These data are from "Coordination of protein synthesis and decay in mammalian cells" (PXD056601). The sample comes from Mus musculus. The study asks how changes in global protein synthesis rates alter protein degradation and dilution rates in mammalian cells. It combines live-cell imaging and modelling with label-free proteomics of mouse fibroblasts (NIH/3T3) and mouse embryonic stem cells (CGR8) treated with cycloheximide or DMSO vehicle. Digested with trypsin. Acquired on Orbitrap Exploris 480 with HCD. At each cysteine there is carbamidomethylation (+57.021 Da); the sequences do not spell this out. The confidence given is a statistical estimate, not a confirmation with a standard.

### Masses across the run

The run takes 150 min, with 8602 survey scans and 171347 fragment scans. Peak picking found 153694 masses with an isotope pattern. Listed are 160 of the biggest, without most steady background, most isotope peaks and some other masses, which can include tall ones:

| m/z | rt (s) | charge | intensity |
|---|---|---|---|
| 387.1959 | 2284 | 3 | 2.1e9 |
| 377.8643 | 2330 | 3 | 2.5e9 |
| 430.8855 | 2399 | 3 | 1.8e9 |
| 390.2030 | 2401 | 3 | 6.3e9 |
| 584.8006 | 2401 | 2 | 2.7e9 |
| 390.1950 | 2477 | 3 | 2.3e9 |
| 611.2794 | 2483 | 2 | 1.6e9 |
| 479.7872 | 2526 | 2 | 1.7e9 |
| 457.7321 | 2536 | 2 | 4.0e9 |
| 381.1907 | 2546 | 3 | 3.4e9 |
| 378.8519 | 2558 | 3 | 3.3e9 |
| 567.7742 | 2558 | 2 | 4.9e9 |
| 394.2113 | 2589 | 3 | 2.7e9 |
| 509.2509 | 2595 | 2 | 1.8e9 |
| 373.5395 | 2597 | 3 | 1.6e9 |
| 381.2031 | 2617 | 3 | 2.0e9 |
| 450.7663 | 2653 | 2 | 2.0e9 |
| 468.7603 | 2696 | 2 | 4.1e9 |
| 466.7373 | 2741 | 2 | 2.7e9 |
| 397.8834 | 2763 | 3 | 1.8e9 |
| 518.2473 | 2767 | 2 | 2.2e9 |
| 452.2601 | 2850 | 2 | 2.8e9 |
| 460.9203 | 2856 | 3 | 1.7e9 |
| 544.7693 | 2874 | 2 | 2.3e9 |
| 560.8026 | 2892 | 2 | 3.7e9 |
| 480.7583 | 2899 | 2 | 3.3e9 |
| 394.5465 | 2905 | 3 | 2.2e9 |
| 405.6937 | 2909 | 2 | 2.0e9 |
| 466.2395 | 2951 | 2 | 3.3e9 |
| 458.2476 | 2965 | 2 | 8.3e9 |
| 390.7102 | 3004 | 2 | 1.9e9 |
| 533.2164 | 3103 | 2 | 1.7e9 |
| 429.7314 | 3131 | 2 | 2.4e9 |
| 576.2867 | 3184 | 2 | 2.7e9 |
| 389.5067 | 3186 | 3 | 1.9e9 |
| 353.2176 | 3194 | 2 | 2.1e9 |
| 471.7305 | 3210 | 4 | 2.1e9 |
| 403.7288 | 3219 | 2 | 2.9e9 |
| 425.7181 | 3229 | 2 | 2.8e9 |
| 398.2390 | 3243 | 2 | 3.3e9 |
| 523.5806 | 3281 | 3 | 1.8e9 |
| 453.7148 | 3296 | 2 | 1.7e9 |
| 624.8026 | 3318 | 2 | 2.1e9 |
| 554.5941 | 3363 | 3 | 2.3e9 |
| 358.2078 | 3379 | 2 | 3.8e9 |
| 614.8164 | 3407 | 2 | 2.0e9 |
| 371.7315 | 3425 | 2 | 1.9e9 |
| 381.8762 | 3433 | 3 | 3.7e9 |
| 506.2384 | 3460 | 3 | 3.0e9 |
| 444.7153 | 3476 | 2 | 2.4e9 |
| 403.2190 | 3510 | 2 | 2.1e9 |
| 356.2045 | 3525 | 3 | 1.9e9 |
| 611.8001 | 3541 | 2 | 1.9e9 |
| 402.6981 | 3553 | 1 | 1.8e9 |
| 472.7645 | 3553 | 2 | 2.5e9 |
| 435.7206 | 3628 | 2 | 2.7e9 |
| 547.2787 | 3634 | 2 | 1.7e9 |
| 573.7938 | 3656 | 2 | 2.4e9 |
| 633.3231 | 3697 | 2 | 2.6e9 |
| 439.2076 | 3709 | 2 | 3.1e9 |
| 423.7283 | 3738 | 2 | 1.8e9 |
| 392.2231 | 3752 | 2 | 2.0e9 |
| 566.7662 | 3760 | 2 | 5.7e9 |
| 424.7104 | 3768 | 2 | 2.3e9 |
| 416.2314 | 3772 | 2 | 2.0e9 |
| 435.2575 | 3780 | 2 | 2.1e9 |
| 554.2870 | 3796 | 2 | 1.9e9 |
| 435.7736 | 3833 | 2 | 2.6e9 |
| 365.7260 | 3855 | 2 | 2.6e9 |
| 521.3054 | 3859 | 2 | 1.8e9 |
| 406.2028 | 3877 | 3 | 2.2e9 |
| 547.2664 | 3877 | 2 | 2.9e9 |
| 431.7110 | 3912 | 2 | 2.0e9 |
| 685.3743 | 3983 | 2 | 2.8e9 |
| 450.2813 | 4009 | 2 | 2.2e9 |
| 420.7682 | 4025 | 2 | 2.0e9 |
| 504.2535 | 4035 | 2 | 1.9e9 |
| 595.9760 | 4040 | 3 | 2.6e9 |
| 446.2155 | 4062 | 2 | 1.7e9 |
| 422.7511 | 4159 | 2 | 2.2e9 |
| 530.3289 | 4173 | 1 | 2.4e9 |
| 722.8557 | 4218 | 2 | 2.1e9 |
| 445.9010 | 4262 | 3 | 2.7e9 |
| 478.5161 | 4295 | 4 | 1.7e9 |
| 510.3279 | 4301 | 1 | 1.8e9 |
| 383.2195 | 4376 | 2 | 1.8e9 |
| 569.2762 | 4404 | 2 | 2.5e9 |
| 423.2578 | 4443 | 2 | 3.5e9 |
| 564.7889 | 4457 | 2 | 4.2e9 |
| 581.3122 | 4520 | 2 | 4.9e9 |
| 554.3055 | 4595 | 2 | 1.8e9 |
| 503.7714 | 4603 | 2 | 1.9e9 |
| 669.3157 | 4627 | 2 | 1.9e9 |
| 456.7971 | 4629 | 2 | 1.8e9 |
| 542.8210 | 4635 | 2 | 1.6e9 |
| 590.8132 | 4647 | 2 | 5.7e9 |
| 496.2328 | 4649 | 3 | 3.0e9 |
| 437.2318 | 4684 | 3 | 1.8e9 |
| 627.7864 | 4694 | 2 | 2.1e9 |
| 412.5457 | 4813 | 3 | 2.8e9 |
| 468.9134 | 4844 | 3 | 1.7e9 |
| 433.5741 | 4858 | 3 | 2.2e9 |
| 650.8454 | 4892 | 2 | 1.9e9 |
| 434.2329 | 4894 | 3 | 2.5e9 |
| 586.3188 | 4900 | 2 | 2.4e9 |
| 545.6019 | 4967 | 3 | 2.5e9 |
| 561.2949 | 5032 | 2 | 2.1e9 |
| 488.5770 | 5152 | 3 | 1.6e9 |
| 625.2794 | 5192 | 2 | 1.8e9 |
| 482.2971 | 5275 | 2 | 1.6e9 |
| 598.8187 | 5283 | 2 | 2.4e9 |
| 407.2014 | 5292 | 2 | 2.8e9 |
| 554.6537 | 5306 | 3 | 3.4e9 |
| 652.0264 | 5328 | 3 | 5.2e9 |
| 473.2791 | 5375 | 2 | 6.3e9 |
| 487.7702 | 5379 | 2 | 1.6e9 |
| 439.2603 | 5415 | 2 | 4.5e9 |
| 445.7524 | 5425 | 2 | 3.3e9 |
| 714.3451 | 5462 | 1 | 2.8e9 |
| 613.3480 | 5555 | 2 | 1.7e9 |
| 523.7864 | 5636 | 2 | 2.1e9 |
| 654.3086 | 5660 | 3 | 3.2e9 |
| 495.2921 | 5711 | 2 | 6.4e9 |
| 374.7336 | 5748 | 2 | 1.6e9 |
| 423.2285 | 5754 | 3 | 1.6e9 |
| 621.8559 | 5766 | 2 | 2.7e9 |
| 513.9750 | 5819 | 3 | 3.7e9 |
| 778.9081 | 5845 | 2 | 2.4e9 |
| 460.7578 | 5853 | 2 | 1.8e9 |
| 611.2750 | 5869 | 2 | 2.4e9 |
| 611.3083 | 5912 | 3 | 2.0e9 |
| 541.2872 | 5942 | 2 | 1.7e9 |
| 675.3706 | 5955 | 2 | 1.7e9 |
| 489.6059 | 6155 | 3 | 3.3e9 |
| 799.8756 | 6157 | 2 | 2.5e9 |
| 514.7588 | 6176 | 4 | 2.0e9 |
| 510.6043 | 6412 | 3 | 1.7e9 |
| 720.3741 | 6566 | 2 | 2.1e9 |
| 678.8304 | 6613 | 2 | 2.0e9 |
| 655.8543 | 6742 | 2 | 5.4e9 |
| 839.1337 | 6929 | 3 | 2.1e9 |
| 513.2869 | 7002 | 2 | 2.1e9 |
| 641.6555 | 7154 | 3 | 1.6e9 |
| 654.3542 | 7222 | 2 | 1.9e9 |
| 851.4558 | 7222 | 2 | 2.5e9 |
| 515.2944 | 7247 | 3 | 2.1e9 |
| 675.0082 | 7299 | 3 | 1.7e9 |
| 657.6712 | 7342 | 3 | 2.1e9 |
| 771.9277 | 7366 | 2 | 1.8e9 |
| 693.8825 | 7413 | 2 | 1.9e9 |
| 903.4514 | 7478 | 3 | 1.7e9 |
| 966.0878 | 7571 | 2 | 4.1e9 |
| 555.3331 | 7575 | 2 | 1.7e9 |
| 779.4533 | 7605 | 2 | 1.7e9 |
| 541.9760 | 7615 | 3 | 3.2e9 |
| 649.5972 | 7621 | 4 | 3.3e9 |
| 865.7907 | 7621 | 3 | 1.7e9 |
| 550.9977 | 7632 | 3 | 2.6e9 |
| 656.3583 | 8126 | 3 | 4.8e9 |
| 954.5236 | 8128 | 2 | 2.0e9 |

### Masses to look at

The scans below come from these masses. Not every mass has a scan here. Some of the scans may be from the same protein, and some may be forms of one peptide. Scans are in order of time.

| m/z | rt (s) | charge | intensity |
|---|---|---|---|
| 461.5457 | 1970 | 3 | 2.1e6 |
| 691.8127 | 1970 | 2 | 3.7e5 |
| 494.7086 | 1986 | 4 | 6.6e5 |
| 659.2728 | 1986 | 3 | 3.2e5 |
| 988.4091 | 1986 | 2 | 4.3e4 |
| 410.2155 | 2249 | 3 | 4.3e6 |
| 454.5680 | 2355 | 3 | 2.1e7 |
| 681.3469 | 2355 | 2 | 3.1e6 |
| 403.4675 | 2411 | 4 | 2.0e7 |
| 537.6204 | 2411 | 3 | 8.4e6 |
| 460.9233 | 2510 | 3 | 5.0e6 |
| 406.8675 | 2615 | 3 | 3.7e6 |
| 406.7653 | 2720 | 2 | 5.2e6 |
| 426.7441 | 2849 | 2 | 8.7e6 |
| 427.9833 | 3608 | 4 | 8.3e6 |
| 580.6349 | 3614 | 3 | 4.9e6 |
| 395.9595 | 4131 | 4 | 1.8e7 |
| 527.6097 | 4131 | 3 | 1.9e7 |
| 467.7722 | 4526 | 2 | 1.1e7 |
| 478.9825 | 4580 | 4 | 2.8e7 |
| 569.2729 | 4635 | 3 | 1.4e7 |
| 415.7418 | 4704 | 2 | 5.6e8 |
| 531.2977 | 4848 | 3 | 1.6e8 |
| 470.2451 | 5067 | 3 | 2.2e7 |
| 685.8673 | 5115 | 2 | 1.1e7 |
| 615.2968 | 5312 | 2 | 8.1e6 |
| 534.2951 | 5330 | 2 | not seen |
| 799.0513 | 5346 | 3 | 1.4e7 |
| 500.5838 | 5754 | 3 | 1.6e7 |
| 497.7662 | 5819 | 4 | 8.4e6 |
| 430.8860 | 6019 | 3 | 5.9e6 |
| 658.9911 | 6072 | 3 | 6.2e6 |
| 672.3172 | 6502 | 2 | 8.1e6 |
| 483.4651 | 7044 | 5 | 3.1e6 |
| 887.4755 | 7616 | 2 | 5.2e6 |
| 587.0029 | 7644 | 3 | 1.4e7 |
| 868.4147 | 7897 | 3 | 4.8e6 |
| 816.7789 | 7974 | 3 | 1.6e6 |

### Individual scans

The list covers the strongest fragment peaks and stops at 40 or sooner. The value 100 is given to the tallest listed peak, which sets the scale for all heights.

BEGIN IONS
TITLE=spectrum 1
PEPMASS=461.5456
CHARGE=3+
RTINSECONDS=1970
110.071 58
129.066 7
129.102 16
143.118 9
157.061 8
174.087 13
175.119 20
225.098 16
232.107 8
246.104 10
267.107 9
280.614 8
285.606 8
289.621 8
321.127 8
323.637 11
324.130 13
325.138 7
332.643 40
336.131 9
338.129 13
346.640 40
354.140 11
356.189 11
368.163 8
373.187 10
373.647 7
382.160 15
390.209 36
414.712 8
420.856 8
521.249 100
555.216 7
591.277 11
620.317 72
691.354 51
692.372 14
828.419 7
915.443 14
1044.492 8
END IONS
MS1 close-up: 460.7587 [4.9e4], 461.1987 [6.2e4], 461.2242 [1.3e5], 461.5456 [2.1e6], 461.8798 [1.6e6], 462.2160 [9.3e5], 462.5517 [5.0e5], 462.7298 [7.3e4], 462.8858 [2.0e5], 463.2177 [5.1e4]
Fragment matches:
521.249	y_4
620.317	y_5
110.071	immonium H
691.354	y_6
346.640	b_6++
390.209	y_3
175.119	y_1
225.098	int(SH)
382.160	b_7++
915.443	y_8
338.129	b_6-NH3++
174.087	a_2
354.140	int(SHE)
591.277	y_10++
373.187	y_3-NH3
267.107	int(HE)
336.131	int(SHE-H2O)
414.712	y_7++
321.127	b_3-H2O
1044.492	y_9
828.419	y_7
373.647	b_7-NH3++
555.216	b_5
Call: NSHESHAVMSQR - near certain
From: Rho guanine nucleotide exchange factor 10 (Arhgef10, Q8C033)

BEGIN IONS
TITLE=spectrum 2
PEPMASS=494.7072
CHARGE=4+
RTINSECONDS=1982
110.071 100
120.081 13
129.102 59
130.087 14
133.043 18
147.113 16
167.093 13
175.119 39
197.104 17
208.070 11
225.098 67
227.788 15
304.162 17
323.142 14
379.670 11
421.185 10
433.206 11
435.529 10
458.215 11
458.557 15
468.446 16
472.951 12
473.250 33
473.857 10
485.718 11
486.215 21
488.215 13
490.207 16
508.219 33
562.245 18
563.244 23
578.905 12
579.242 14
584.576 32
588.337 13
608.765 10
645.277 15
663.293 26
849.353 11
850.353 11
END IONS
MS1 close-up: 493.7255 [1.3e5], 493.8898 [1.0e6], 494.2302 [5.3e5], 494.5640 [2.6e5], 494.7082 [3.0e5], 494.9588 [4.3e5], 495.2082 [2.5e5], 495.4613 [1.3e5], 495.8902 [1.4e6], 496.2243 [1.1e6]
Fragment matches:
110.071	immonium H
225.098	b_2
129.102	y_1-H2O
508.219	y_5
584.576	y_15+++
133.043	immonium C(cam)
197.104	a_2
490.207	b_12+++
147.113	y_1
645.277	y_6
323.142	y_6++
130.087	y_1-NH3
472.951	y_16++++
421.185	y_4
Call: SHTGDRPYQCEHSGCGK - very likely
From: Zinc finger protein 143 (Znf143, O70230)
Probably co-isolated: KHHLDGETEEER [z=3] - y_1 175.119, y_2 304.162, y_3 433.206, y_4 562.245, y_5 663.293, y_7 849.353

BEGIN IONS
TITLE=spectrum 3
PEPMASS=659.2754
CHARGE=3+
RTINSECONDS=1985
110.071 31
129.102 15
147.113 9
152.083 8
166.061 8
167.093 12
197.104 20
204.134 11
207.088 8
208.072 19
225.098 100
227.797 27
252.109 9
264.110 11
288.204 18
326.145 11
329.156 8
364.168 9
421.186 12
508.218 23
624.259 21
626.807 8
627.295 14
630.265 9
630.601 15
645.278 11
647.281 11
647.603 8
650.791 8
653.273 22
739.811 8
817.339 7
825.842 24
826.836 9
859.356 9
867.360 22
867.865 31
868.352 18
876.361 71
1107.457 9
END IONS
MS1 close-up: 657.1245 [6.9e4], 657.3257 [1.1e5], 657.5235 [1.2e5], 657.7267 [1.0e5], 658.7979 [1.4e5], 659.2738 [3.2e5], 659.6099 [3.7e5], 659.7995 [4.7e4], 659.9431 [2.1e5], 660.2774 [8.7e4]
Same neutral mass as scan 2, at another charge and at about the same time. Shared peaks include that scan's b_2, y_1, y_4, y_5 and y_6.
Fragment matches:
225.098	b_2
876.361	y_15++
867.865	y_15-H2O++ isotope
110.071	immonium H
825.842	y_14++
508.218	y_5
653.273	p-H2O+++
867.360	y_15-H2O++
197.104	a_2
630.601	y_16+++ isotope
129.102	y_1-H2O
421.186	y_4
326.145	b_3
204.134	y_2
645.278	y_6
364.168	y_3
630.265	y_16+++
147.113	y_1
739.811	y_12++
329.156	int(GDR)
207.088	b_2-H2O
Call: SHTGDRPYQCEHSGCGK - near certain
From: Zinc finger protein 143 (Znf143, O70230)

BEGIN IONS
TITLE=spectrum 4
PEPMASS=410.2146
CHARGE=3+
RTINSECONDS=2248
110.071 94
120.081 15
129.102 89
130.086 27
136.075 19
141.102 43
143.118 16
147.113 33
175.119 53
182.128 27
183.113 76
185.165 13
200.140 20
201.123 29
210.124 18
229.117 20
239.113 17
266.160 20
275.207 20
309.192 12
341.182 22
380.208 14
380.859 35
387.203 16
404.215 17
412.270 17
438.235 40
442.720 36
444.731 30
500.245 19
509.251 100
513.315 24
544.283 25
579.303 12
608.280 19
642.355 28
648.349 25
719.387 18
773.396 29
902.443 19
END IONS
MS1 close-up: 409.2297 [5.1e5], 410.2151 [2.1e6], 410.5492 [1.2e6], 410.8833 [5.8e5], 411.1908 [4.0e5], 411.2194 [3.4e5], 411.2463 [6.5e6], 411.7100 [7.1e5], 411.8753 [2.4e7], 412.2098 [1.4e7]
Fragment matches:
110.071	immonium H
129.102	y_1-H2O
438.235	b_4-H2O
442.720	y_7-H2O++
147.113	y_1
773.396	y_6
642.355	y_5
130.086	y_1-NH3
513.315	y_4
200.140	a_2
275.207	y_2
902.443	y_7
210.124	b_2-H2O
404.215	p-H2O+++
412.270	y_3
387.203	y_6++
309.192	b_3-H2O
Call: QVVEMETHKK - near certain
From: Golgin subfamily A member 4 (Golga4, Q91VW5)

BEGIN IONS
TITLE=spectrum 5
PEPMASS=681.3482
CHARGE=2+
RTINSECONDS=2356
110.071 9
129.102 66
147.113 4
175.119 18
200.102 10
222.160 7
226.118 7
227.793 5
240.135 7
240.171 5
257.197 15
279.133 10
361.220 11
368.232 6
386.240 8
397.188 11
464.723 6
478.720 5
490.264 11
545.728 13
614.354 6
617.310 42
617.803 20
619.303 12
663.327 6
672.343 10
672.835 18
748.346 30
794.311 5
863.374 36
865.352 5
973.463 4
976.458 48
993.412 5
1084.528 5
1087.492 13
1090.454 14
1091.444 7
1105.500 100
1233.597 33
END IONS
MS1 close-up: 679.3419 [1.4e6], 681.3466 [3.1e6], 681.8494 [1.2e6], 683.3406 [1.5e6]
Fragment matches:
1105.500	y_9
976.458	y_8
617.310	y_10++
863.374	y_7
1233.597	y_10
748.346	y_6
175.119	y_1
672.835	p-NH3++
257.197	b_2
1087.492	y_9-H2O
619.303	y_5
490.264	y_4
361.220	y_3
672.343	p-H2O++
386.240	b_3
614.354	b_5
368.232	b_3-H2O
240.171	b_2-NH3
Call: KKELDEEESVR - near certain
From: KIF-binding protein (Kifbp, Q6ZPU9)

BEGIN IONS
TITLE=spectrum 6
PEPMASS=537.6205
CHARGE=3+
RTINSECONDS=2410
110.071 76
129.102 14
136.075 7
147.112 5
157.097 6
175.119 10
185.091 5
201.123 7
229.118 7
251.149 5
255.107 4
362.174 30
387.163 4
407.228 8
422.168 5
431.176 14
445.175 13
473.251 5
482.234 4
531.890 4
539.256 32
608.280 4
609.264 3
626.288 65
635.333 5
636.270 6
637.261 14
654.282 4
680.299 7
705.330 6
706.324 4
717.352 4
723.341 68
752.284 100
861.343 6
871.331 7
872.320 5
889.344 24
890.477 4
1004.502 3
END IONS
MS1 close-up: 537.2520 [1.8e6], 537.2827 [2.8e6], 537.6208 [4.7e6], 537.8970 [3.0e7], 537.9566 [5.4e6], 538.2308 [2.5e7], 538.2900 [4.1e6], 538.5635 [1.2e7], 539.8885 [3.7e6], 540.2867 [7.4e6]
Fragment matches:
110.071	immonium H
129.102	y_1-H2O
407.228	y_3
201.123	a_2
136.075	immonium Y
229.118	b_2
147.112	y_1
635.333	y_10++
1004.502	y_8
Call: VELHKNPEKEPYK - near certain
From: KIF-binding protein (Kifbp, Q6ZPU9)
Probably co-isolated: DRDYSDHPSGGSYR [z=3] - y_1 175.119, b_3 387.163, y_4 482.234, y_5 539.256, y_6 626.288, b_5 637.261, y_7 723.341, b_6 752.284, b_7 889.344

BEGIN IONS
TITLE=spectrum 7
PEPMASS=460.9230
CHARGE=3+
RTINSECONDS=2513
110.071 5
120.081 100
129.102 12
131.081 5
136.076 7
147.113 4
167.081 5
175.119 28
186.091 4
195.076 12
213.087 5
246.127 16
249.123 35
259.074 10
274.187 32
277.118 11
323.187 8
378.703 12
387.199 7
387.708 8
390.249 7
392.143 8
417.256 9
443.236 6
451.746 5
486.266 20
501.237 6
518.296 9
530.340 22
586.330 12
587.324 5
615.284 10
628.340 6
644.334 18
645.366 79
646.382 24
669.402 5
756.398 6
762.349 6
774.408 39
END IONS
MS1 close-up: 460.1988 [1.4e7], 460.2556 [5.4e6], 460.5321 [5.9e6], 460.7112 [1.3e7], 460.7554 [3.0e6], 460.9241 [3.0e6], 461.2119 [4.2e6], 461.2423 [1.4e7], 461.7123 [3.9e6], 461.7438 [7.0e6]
Fragment matches: nothing assigned
Call: unidentified
Part of the spectrum fits: FEDLNKR [z=2] - y_1 175.119, b_2 277.118, b_3 392.143, y_3 417.256, y_4 530.340, y_5 645.366, y_6 774.408

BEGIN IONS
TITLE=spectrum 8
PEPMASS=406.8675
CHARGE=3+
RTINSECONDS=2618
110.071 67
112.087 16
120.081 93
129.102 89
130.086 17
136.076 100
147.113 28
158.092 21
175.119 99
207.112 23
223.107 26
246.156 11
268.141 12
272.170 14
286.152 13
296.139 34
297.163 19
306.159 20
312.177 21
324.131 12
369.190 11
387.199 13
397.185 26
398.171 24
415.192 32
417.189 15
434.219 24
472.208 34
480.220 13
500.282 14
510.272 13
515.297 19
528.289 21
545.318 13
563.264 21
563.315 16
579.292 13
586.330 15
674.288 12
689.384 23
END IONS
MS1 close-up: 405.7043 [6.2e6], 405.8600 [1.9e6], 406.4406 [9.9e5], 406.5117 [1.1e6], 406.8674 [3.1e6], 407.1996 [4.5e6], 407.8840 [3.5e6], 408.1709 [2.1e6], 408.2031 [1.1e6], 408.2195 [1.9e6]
Fragment matches:
175.119	y_1
415.192	b_3
397.185	b_3-H2O
434.219	y_3
398.171	b_3-NH3
158.092	y_1-NH3
563.264	y_4
306.159	y_2
112.087	immonium R-NH3
417.189	y_3-NH3
387.199	a_3
510.272	b_4-H2O
286.152	b_2
268.141	b_2-H2O
674.288	y_5-NH3
Call: ERELQEQMR - near certain
From: Golgin subfamily A member 4 (Golga4, Q91VW5)

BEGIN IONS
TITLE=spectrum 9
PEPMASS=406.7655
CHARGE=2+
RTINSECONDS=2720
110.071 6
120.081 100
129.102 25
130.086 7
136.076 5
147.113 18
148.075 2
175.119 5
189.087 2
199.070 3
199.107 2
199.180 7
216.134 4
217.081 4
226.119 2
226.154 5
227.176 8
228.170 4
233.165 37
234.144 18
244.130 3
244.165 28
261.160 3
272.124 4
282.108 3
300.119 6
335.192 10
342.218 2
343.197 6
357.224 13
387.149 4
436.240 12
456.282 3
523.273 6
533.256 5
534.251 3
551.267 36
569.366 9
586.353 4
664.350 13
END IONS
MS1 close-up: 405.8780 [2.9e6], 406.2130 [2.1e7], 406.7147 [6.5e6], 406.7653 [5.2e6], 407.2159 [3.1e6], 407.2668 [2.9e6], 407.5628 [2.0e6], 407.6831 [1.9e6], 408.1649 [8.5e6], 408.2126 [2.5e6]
Fragment matches:
244.165	y_2
129.102	y_1-H2O
147.113	y_1
569.366	b_5
227.176	b_2
199.180	a_2
130.086	y_1-NH3
226.154	y_2-H2O
586.353	y_5
Call: LLVKDPK - likely or LLSLAAPK - long shot
From: Death-associated protein kinase 3 (Dapk3, O54784) (or a close relative), if the peptide is right

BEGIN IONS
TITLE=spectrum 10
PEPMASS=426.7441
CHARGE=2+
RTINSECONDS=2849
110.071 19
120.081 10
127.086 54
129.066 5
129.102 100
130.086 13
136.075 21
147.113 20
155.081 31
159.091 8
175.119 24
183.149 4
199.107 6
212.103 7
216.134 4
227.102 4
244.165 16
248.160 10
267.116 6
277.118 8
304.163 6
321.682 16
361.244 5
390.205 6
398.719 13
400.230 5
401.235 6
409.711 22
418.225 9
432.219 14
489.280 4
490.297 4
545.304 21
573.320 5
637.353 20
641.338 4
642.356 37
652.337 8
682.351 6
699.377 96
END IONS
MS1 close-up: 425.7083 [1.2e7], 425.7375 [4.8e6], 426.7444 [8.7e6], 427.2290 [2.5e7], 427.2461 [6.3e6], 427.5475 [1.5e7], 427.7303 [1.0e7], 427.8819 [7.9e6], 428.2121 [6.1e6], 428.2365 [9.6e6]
Fragment matches:
129.102	y_1-H2O
147.113	y_1
637.353	y_5
130.086	y_1-NH3
248.160	y_2
120.081	immonium F
199.107	b_2-NH3
361.244	y_3
216.134	b_2
Call: SKFELTK - very likely
From: FAST kinase domain-containing protein 5, mitochondrial (Fastkd5, Q7TMV3)

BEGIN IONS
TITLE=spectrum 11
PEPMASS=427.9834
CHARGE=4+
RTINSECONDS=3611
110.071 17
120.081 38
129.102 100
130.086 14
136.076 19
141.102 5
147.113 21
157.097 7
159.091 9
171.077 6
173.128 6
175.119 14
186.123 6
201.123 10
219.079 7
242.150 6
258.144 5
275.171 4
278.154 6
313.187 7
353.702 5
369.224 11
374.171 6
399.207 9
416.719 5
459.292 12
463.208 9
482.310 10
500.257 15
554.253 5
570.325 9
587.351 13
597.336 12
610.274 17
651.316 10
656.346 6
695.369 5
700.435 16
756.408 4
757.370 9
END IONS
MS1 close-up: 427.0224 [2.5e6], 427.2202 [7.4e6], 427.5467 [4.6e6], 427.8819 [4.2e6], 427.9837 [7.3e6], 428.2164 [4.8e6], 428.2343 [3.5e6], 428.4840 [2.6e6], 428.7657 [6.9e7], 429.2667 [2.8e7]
Fragment matches:
120.081	immonium F
110.071	immonium H
500.257	y_4
175.119	y_1
399.207	y_3
656.346	y_6
Call: KAIHEVFEVGVTSHR - very likely
From: Ras-related GTP-binding protein C (Rragc, Q99K70)

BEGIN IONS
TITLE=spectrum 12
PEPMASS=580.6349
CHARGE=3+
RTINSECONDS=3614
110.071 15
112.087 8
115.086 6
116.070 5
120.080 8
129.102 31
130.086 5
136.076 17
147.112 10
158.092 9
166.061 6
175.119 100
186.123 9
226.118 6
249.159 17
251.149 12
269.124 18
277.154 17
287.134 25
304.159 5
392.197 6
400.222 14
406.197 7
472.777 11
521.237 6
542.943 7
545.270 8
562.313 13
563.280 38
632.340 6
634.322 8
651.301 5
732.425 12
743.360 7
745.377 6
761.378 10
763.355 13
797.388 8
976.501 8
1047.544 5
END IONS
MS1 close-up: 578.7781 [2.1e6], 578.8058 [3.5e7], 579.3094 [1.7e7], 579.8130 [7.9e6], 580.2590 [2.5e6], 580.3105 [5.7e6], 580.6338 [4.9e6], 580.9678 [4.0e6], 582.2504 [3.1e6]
Fragment matches:
175.119	y_1
110.071	immonium H
251.149	b_2
761.378	y_6
158.092	y_1-NH3
976.501	y_8
112.087	immonium R-NH3
542.943	y_14+++
743.360	y_6-H2O
745.377	y_13++
226.118	b_4++
632.340	y_5
1047.544	y_9
Call: LHAEELASKEQELSR - near certain
From: Golgin subfamily A member 4 (Golga4, Q91VW5)

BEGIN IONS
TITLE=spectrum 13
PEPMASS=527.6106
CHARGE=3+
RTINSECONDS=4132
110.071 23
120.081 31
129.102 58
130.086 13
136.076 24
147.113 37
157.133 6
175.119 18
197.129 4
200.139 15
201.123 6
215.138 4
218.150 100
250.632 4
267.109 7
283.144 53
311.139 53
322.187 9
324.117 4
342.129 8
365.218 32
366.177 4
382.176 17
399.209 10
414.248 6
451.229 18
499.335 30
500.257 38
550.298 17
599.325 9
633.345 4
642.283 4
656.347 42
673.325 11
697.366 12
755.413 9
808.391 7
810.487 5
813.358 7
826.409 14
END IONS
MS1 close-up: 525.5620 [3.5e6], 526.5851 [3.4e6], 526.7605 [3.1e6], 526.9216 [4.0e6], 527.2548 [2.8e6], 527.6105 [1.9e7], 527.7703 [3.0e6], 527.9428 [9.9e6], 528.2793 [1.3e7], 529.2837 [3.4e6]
Compared with scan 11, this peptide measures about 128.09 Da lighter. Shared peaks include that scan's y_1, y_3, y_4 and y_6.
Fragment matches:
656.347	y_6
500.257	y_4
120.081	immonium F
110.071	immonium H
175.119	y_1
451.229	b_4
550.298	b_5
826.409	b_7
697.366	b_6
399.209	y_3
755.413	y_7
599.325	y_5
322.187	b_3
808.391	b_7-H2O
157.133	a_2
366.177	int(HEV)
250.632	y_4++
Call: AIHEVFEVGVTSHR - near certain
From: Ras-related GTP-binding protein C (Rragc, Q99K70)

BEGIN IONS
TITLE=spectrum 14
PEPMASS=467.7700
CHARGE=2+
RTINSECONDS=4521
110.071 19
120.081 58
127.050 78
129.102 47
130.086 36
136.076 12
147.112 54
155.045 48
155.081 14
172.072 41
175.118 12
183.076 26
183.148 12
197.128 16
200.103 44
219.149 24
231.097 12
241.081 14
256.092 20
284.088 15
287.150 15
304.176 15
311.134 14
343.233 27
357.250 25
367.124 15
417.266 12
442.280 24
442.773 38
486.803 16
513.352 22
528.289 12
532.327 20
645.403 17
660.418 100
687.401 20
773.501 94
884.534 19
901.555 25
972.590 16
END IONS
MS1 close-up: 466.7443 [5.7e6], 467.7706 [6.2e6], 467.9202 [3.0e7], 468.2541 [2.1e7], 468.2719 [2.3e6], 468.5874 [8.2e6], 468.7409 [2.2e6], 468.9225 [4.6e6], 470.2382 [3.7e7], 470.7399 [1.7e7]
Fragment matches:
120.081	immonium F
147.112	y_1
129.102	y_1-H2O
130.086	y_1-NH3
Call: LAIQFTNK - toss-up
From: FAST kinase domain-containing protein 5, mitochondrial (Fastkd5, Q7TMV3), if the peptide is right
Probably co-isolated: GNEEAQIFRPLK [z=3] - b_2 172.072, y_3 357.250, y_4 513.352, y_5 660.418, y_6 773.501

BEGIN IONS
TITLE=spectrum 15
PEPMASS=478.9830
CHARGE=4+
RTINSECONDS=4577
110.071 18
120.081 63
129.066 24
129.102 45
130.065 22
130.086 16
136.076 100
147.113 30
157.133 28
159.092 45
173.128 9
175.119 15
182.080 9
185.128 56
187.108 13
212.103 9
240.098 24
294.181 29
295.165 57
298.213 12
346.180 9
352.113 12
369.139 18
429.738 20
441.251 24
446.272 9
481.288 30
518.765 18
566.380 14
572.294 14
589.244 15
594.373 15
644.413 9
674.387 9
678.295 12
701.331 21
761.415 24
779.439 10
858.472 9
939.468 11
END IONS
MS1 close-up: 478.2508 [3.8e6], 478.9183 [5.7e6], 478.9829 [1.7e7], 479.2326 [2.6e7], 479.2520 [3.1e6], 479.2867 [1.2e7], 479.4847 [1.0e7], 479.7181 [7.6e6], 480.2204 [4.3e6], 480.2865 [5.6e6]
Fragment matches:
120.081	immonium F
518.765	y_8++
175.119	y_1
939.468	y_7
779.439	y_6
446.272	b_4
346.180	y_8+++
Call: FLKGDGSGDPCTDLFKR - very likely
From: TP53-regulated inhibitor of apoptosis 1 (Triap1, Q9D8Z2)

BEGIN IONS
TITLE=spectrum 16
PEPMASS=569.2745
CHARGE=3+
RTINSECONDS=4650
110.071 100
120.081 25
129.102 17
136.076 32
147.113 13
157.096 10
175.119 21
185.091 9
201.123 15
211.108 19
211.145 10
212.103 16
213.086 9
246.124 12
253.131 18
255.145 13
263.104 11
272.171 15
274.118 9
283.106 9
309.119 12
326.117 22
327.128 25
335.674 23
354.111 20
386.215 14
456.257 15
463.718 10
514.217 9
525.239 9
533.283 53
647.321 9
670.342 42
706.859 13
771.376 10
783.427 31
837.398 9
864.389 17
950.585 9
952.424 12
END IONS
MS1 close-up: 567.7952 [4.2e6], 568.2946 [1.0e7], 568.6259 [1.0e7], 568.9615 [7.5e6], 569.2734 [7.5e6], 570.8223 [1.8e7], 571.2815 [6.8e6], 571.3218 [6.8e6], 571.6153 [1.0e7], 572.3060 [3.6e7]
Fragment matches: nothing assigned
Call: none found

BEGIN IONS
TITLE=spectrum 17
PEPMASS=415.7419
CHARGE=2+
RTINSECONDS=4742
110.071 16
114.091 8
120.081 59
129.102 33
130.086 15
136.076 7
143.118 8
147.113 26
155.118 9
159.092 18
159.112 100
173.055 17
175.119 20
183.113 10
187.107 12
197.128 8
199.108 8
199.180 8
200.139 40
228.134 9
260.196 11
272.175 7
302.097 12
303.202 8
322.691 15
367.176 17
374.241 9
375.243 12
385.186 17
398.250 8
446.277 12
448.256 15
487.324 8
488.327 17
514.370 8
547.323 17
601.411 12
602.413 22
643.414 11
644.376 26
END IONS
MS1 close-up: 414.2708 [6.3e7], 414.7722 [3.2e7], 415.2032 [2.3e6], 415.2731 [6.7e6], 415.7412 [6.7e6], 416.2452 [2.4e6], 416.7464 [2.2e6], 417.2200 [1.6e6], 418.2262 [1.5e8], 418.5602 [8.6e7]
Fragment matches: nothing assigned
Call: not identified

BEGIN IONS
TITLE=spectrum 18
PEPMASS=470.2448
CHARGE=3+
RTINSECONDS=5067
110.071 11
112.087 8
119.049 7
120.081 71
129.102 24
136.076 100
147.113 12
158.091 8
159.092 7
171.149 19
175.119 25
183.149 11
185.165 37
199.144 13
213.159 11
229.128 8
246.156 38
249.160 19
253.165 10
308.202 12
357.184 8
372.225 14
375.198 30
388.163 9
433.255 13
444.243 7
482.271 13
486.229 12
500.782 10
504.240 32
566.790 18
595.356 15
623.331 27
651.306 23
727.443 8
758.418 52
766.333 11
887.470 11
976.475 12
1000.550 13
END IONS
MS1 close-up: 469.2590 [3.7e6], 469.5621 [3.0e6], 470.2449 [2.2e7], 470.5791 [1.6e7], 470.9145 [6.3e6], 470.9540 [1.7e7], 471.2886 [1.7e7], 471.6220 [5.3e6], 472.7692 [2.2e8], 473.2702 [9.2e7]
Fragment matches:
136.076	immonium Y
120.081	immonium F
758.418	b_6
246.156	y_2
504.240	y_4
375.198	y_3
623.331	y_10++
175.119	y_1
651.306	y_5
249.160	a_2
566.790	y_9++
433.255	b_3
482.271	int(RPLD)
486.229	y_4-H2O
976.475	y_8
887.470	b_7-H2O
766.333	y_6
357.184	y_3-H2O
158.091	y_1-NH3
112.087	immonium R-NH3
229.128	y_2-NH3
444.243	b_7-H2O++
Call: YLRPLDFEEAR - near certain
From: KIF-binding protein (Kifbp, Q6ZPU9)

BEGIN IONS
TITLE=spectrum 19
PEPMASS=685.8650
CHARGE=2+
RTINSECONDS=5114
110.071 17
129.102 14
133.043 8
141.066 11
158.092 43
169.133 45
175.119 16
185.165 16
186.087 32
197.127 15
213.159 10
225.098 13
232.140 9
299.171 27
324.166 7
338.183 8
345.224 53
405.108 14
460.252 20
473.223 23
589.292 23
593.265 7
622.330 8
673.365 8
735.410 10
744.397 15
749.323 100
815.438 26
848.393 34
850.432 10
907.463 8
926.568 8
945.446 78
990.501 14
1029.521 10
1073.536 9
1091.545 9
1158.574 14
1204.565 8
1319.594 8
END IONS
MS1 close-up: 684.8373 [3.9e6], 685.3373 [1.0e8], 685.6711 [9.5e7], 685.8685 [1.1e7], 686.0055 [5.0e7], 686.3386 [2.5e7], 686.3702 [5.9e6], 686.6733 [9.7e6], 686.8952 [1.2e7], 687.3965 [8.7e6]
Fragment matches:
345.224	y_3
158.092	y_1-NH3
815.438	y_8
175.119	y_1
185.165	a_2
744.397	y_7
1158.574	y_11
213.159	b_2
1029.521	y_10
673.365	y_6
Call: VLEDVAAAEQGLR - near certain
From: Death-associated protein kinase 3 (Dapk3, O54784)
Probably co-isolated: NALVSHLDGTTPVCEDIGR [z=3] - b_2 186.087, y_2 232.140, b_3 299.171, y_4 460.252, y_5 589.292, b_6 622.330, b_7 735.410, y_6 749.323, y_7 848.393, b_9 907.463, y_8 945.446, y_11 1204.565, y_12 1319.594

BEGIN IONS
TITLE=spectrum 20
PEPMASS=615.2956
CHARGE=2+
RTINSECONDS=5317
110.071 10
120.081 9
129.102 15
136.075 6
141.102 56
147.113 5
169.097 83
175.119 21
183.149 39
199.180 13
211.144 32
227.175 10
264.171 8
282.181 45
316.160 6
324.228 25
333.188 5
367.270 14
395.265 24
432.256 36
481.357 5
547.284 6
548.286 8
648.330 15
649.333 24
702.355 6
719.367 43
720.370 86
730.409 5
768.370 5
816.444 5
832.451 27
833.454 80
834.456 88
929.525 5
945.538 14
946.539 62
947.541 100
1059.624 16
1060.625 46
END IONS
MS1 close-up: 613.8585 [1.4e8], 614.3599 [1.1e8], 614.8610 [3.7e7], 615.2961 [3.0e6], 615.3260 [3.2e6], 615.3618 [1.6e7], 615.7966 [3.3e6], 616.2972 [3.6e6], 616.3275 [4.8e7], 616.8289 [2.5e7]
Fragment matches:
175.119	y_1
120.081	immonium F
768.370	y_6
Call: SSSSLSEFVMR - toss-up
From: FAST kinase domain-containing protein 5, mitochondrial (Fastkd5, Q7TMV3), if the peptide is right
Probably co-isolated: APILIATDVASR [z=2] - b_2 169.097, b_3 282.181, y_3 333.188, b_4 395.265, y_4 432.256, y_5 547.284, y_6 648.330, y_7 719.367, y_8 832.451, y_9 945.538

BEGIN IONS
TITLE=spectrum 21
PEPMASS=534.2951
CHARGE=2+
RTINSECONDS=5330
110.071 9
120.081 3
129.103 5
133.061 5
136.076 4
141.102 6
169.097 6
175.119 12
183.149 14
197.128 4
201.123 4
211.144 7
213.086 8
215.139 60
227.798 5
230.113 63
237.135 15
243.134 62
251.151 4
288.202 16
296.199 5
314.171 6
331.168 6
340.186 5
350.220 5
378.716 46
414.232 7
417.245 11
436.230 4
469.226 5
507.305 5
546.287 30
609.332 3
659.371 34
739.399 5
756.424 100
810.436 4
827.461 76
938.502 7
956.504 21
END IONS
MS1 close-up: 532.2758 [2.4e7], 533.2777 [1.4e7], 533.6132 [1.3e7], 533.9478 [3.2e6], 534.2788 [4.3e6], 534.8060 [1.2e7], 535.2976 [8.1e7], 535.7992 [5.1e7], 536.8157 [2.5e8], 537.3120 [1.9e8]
Fragment matches:
215.139	b_2
659.371	y_5
288.202	y_2
175.119	y_1
110.071	immonium H
197.128	b_2-H2O
Call: TLGHHHPIR - near certain
From: Semaphorin-3A (Sema3a, O08665)

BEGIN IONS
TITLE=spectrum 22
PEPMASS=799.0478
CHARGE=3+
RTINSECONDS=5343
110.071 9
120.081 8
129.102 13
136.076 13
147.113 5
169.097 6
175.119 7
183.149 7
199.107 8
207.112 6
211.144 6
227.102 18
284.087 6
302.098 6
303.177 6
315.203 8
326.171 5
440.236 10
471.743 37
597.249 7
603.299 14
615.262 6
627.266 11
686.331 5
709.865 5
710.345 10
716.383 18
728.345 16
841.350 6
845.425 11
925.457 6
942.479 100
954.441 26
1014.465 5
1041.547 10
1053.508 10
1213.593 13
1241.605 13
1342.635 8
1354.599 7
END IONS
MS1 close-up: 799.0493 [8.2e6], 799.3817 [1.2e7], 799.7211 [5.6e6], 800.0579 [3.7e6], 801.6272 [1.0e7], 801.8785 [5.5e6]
Fragment matches:
942.479	y_7
471.743	y_7++
954.441	b_9
716.383	y_5
227.102	int(PE)
728.345	b_7
603.299	y_4
136.076	immonium Y
1213.593	y_10
845.425	y_6
440.236	y_3
1053.508	b_10
1041.547	y_8
110.071	immonium H
1342.635	y_11
199.107	int(TP)
1354.599	b_13
175.119	y_1
183.149	a_2
615.262	int(PATEDT)
211.144	b_2
302.098	int(EGD)
284.087	int(EGD-H2O)
925.457	y_7-NH3
303.177	y_2
169.097	int(PA)
326.171	int(PEV)
Call: IPATEDTPEVEGDVPELYHQR - near certain
From: KIF-binding protein (Kifbp, Q6ZPU9)

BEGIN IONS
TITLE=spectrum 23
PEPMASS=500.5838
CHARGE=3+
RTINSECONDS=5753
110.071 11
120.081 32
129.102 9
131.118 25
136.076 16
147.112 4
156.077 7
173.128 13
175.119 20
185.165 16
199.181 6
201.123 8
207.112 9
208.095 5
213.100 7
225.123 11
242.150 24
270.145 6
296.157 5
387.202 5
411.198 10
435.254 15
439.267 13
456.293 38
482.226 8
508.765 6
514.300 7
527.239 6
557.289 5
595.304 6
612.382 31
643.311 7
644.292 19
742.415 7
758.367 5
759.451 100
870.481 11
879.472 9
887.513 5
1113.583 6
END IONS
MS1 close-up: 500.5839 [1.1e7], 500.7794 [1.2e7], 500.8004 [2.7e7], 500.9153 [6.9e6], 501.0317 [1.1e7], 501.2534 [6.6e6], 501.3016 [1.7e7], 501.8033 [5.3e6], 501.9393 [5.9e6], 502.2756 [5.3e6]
Fragment matches:
120.081	immonium F
175.119	y_1
644.292	y_10++
185.165	a_2
527.239	y_8++
296.157	y_4++
Call: VLSFFEADMERR - very likely
From: KIF-binding protein (Kifbp, Q6ZPU9)
Probably co-isolated: LSSLIILM[+15.9949]PHHVEPLER [z=4] - b_2 201.123, y_4 514.300, y_6 742.415, y_7 879.472, y_9 1113.583

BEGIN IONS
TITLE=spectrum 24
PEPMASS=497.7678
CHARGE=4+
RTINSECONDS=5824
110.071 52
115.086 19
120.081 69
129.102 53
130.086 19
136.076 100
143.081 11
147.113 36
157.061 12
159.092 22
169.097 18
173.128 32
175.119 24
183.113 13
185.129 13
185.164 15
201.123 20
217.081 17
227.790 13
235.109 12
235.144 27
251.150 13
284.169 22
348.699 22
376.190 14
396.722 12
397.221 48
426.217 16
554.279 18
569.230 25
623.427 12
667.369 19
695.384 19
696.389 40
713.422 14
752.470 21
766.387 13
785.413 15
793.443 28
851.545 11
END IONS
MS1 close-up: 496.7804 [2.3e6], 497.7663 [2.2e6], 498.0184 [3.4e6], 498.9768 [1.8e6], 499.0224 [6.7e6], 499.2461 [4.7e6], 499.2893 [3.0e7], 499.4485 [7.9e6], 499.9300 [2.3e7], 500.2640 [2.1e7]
Fragment matches:
129.102	y_1-H2O
110.071	immonium H
147.113	y_1
569.230	b_5
284.169	y_2
752.470	y_6
130.086	y_1-NH3
623.427	y_5
851.545	y_7
Call: SDTHQPIAASEVELILHK - very likely
From: FAST kinase domain-containing protein 5, mitochondrial (Fastkd5, Q7TMV3)

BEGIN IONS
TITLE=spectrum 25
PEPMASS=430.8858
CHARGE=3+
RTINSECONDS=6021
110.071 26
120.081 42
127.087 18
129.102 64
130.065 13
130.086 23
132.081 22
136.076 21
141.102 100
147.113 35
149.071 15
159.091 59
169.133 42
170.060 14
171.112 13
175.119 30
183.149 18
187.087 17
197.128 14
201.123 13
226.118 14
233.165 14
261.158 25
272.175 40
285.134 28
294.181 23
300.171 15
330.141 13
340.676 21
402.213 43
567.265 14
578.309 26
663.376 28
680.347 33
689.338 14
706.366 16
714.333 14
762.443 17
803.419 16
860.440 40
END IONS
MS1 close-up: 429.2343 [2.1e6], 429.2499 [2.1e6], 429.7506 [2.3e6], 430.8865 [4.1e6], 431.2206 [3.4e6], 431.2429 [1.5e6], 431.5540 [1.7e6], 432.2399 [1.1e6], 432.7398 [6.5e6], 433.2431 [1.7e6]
Fragment matches:
129.102	y_1-H2O
159.091	immonium W
402.213	y_6++
120.081	immonium F
272.175	a_2
860.440	y_7
147.113	y_1
285.134	int(FH)
578.309	y_4
110.071	immonium H
294.181	y_2
130.086	y_1-NH3
706.366	y_5
803.419	y_6
300.171	b_2
689.338	y_5-NH3
226.118	int(PQ)
Call: LWMGPQFHFK - near certain
From: BCAS3 microtubule associated cell migration factor (Bcas3, Q8CCN5)

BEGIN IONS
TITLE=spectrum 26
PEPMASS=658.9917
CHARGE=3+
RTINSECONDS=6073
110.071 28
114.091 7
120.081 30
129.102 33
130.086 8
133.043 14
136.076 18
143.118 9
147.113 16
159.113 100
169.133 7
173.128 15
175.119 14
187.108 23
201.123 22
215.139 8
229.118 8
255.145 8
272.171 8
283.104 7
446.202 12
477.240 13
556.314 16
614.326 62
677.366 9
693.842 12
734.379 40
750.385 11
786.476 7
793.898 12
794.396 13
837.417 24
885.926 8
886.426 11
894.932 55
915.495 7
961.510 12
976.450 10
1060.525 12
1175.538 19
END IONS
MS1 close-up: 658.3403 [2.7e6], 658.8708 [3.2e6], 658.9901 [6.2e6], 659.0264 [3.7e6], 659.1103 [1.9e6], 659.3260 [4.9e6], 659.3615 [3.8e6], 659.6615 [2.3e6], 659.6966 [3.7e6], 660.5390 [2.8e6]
Fragment matches:
159.113	a_2
614.326	y_6
894.932	y_16++
837.417	y_15++
187.108	b_2
556.314	y_10++
175.119	y_1
133.043	immonium C(cam)
794.396	y_14++ isotope
693.842	y_12++
793.898	y_14++
750.385	y_13++
886.426	y_16-NH3++
272.171	y_2
255.145	y_2-NH3
229.118	int(DL)
885.926	y_16-H2O++
Call: SVDSSLCDLLRDPSASPR - near certain
From: Rho guanine nucleotide exchange factor 10 (Arhgef10, Q8C033)
Probably co-isolated: LSKNEVLMVNIGSLSTGGR [z=3] - b_2 201.123, y_5 477.240, y_8 734.379, b_8 915.495, y_10 961.510

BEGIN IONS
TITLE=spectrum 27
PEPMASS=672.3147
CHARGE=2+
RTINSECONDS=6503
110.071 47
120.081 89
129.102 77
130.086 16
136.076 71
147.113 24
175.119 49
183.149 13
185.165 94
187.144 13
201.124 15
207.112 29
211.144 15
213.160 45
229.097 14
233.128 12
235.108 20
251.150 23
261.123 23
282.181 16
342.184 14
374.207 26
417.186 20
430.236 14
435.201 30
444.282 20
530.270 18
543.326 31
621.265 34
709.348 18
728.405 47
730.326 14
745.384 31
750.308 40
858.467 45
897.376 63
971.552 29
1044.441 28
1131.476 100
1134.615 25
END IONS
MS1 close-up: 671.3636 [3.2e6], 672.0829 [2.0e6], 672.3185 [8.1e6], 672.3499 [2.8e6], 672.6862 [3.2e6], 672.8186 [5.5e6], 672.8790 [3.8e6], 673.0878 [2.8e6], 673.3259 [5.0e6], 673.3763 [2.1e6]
Fragment matches:
1131.476	y_9
185.165	a_2
120.081	immonium F
897.376	y_7
175.119	y_1
213.160	b_2
750.308	y_6
621.265	y_5
435.201	y_3
207.112	int(SF-CO)
1044.441	y_8
417.186	y_3-H2O
235.108	int(SF)
282.181	b_3-H2O
201.124	int(LS)
Call: VLSFFEADMER - near certain
From: KIF-binding protein (Kifbp, Q6ZPU9)

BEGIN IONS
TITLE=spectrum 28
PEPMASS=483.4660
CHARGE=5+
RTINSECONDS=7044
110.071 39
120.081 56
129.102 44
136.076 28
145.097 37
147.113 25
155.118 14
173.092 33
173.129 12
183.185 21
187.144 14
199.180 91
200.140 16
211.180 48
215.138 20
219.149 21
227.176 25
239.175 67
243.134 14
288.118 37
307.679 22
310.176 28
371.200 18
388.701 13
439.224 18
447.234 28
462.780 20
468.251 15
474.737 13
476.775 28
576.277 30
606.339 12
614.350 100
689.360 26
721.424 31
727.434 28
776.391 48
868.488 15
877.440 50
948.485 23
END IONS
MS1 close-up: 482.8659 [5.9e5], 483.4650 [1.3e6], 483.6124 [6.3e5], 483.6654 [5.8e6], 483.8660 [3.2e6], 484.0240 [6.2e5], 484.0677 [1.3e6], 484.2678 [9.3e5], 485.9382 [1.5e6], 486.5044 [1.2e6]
Fragment matches:
199.180	a_2
877.440	y_7
776.391	y_6
129.102	y_1-H2O
110.071	immonium H
288.118	int(TAD)
145.097	int(TA-CO)
173.092	int(TA)
721.424	b_7-H2O
576.277	y_4
447.234	y_3
136.076	immonium Y
310.176	y_2
689.360	y_5
227.176	b_2
147.113	y_1
948.485	y_8
215.138	int(IT)
439.224	y_7++
187.144	int(IT-CO)
243.134	int(EL)
474.737	y_8++
388.701	y_6++
Call: IITADPKKELENLATSLEHYK - very likely
From: KIF-binding protein (Kifbp, Q6ZPU9)

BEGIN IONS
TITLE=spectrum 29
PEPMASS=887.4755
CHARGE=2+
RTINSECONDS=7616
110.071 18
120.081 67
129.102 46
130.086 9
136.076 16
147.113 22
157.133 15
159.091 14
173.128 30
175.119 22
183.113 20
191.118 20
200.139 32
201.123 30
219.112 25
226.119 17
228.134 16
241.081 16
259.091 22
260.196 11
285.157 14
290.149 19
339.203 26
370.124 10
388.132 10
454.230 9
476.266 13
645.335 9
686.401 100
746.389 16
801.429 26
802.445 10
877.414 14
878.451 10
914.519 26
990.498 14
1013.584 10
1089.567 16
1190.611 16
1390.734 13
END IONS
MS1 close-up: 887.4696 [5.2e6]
Fragment matches:
129.102	y_1-H2O
200.139	a_2
147.113	y_1
1190.611	y_10
228.134	b_2
1089.567	y_9
285.157	b_3
1390.734	y_12
260.196	y_2
130.086	y_1-NH3
454.230	b_5-NH3
Call: QVGVSLTDDLMNQLLK - very likely
From: FAST kinase domain-containing protein 5, mitochondrial (Fastkd5, Q7TMV3)

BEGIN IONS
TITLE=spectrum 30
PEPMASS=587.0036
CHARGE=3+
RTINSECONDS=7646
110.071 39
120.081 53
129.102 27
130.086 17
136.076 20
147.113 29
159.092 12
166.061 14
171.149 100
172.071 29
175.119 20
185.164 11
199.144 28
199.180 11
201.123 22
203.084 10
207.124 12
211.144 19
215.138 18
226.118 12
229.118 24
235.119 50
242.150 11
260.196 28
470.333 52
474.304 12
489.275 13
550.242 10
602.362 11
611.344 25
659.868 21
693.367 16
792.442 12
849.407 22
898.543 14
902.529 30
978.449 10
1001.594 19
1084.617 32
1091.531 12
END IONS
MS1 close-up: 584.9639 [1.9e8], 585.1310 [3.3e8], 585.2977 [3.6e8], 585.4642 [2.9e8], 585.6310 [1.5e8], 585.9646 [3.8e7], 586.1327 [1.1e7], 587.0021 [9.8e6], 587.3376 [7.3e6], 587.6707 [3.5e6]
Fragment matches:
171.149	a_2
470.333	y_4
235.119	int(PH)
110.071	immonium H
1084.617	y_8
147.113	y_1
199.144	b_2
260.196	y_2
129.102	y_1-H2O
611.344	y_9++
229.118	int(VE)
201.123	int(VE-CO)
849.407	int(PHWEWL)
659.868	y_10++
211.144	int(LP)
130.086	y_1-NH3
898.543	y_7
207.124	int(PH-CO)
159.092	immonium W
550.242	int(PHWE)
Call: VVELPHWEWLPLLK - near certain
From: FAST kinase domain-containing protein 5, mitochondrial (Fastkd5, Q7TMV3)

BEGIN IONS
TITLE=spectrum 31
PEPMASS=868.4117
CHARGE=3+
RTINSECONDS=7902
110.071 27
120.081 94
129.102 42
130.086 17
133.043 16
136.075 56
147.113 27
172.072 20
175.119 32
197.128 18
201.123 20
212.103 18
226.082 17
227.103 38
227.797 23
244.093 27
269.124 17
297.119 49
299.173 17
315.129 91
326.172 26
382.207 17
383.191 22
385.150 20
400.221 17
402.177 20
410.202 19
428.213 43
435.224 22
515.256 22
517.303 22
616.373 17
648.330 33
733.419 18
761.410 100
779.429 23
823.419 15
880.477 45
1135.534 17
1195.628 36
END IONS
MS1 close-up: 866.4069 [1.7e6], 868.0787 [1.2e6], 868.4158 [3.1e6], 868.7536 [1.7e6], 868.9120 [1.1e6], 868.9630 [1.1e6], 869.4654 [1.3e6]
Fragment matches: nothing assigned
Call: unidentified

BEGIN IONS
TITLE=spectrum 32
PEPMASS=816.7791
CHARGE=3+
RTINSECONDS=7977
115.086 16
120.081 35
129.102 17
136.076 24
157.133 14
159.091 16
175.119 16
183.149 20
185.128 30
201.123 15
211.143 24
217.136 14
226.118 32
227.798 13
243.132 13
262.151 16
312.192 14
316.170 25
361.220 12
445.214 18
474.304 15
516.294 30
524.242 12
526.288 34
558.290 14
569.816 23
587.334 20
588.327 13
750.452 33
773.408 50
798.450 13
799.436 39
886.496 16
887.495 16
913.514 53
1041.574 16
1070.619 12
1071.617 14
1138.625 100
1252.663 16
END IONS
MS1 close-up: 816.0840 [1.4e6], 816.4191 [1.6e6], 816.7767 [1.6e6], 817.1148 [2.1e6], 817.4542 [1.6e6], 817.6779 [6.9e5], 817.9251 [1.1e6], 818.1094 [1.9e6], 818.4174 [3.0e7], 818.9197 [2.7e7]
Fragment matches:
1138.625	y_9
913.514	y_7
526.288	int(PLTVD)
750.452	y_6
226.118	int(PQ)
185.128	b_2
316.170	b_3
211.143	int(PL)
136.076	immonium Y
569.816	y_9++
183.149	int(PL-CO)
445.214	int(AMLE)
1041.574	y_8
1252.663	y_10
175.119	y_1
262.151	y_2
474.304	y_4
201.123	int(TV)
558.290	b_5
157.133	a_2
312.192	int(PLT)
243.132	int(LE)
361.220	y_3
Call: IAMLEPLTVDLNPQYYLLVSR - near certain
From: KIF-binding protein (Kifbp, Q6ZPU9)

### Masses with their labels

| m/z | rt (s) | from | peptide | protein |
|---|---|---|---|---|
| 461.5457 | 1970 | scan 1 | NSHESHAVMSQR | Arhgef10 |
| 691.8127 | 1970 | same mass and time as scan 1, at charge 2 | NSHESHAVMSQR | Arhgef10 |
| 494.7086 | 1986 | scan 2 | SHTGDRPYQCEHSGCGK | Znf143 |
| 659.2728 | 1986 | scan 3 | SHTGDRPYQCEHSGCGK | Znf143 |
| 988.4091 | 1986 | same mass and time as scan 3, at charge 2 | SHTGDRPYQCEHSGCGK | Znf143 |
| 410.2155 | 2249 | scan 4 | QVVEMETHKK | Golga4 |
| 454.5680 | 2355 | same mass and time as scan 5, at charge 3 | KKELDEEESVR | Kifbp |
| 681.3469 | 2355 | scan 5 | KKELDEEESVR | Kifbp |
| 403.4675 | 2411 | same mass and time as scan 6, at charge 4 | VELHKNPEKEPYK | Kifbp |
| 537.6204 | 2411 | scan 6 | VELHKNPEKEPYK | Kifbp |
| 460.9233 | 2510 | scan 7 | unknown | - |
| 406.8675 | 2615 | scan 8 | ERELQEQMR | Golga4 |
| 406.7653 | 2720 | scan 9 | LLVKDPK (uncertain) | Dapk3 (or a close relative), if the peptide is right |
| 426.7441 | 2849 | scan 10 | SKFELTK | Fastkd5 |
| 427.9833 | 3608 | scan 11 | KAIHEVFEVGVTSHR | Rragc |
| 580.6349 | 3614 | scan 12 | LHAEELASKEQELSR | Golga4 |
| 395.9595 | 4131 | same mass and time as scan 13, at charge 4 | AIHEVFEVGVTSHR | Rragc |
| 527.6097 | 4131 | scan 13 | AIHEVFEVGVTSHR | Rragc |
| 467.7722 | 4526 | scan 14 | LAIQFTNK (uncertain) | Fastkd5, if the peptide is right |
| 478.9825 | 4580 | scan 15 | FLKGDGSGDPCTDLFKR | Triap1 |
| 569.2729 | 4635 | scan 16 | unknown | - |
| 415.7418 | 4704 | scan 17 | unknown | - |
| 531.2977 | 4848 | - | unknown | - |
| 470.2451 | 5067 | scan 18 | YLRPLDFEEAR | Kifbp |
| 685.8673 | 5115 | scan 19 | VLEDVAAAEQGLR | Dapk3 |
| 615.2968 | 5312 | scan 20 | SSSSLSEFVMR (uncertain) | Fastkd5, if the peptide is right |
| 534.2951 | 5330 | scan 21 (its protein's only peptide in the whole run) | TLGHHHPIR | Sema3a (rests on one peptide) |
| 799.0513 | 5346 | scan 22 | IPATEDTPEVEGDVPELYHQR | Kifbp |
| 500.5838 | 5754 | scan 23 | VLSFFEADMERR | Kifbp |
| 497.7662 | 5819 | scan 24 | SDTHQPIAASEVELILHK | Fastkd5 |
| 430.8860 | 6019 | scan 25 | LWMGPQFHFK | Bcas3 |
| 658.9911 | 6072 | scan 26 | SVDSSLCDLLRDPSASPR | Arhgef10 |
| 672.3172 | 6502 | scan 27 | VLSFFEADMER | Kifbp |
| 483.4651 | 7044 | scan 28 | IITADPKKELENLATSLEHYK | Kifbp |
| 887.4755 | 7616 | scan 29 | QVGVSLTDDLMNQLLK | Fastkd5 |
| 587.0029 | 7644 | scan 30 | VVELPHWEWLPLLK | Fastkd5 |
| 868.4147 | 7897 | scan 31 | unknown | - |
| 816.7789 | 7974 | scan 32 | IAMLEPLTVDLNPQYYLLVSR | Kifbp |

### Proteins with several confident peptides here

- Scans 1 and 26: 2 peptides of Rho guanine nucleotide exchange factor 10 (Arhgef10, Q8C033). These scans cover residues 658-669 and 1276-1293 of its 1345 residues.
- Scans 4, 8 and 12: 3 peptides of Golgin subfamily A member 4 (Golga4, Q91VW5). These scans cover residues 504-518, 524-532 and 861-870 of its 2238 residues.
- Scans 5, 6, 18, 22, 23, 27, 28 and 32: 8 peptides of KIF-binding protein (Kifbp, Q6ZPU9). These scans cover residues 22-34, 282-302, 345-355, 379-389, 428-439, 447-467 and 553-573 of its 617 residues.
- Scans 10, 24, 29 and 30: 4 peptides of FAST kinase domain-containing protein 5, mitochondrial (Fastkd5, Q7TMV3). These scans cover residues 132-149, 505-511, 619-634 and 730-743 of its 762 residues. Scans 14 and 20 may belong here too.
- Scans 11 and 13: 2 peptides of Ras-related GTP-binding protein C (Rragc, Q99K70). These scans cover residues 360-374 of its 398 residues.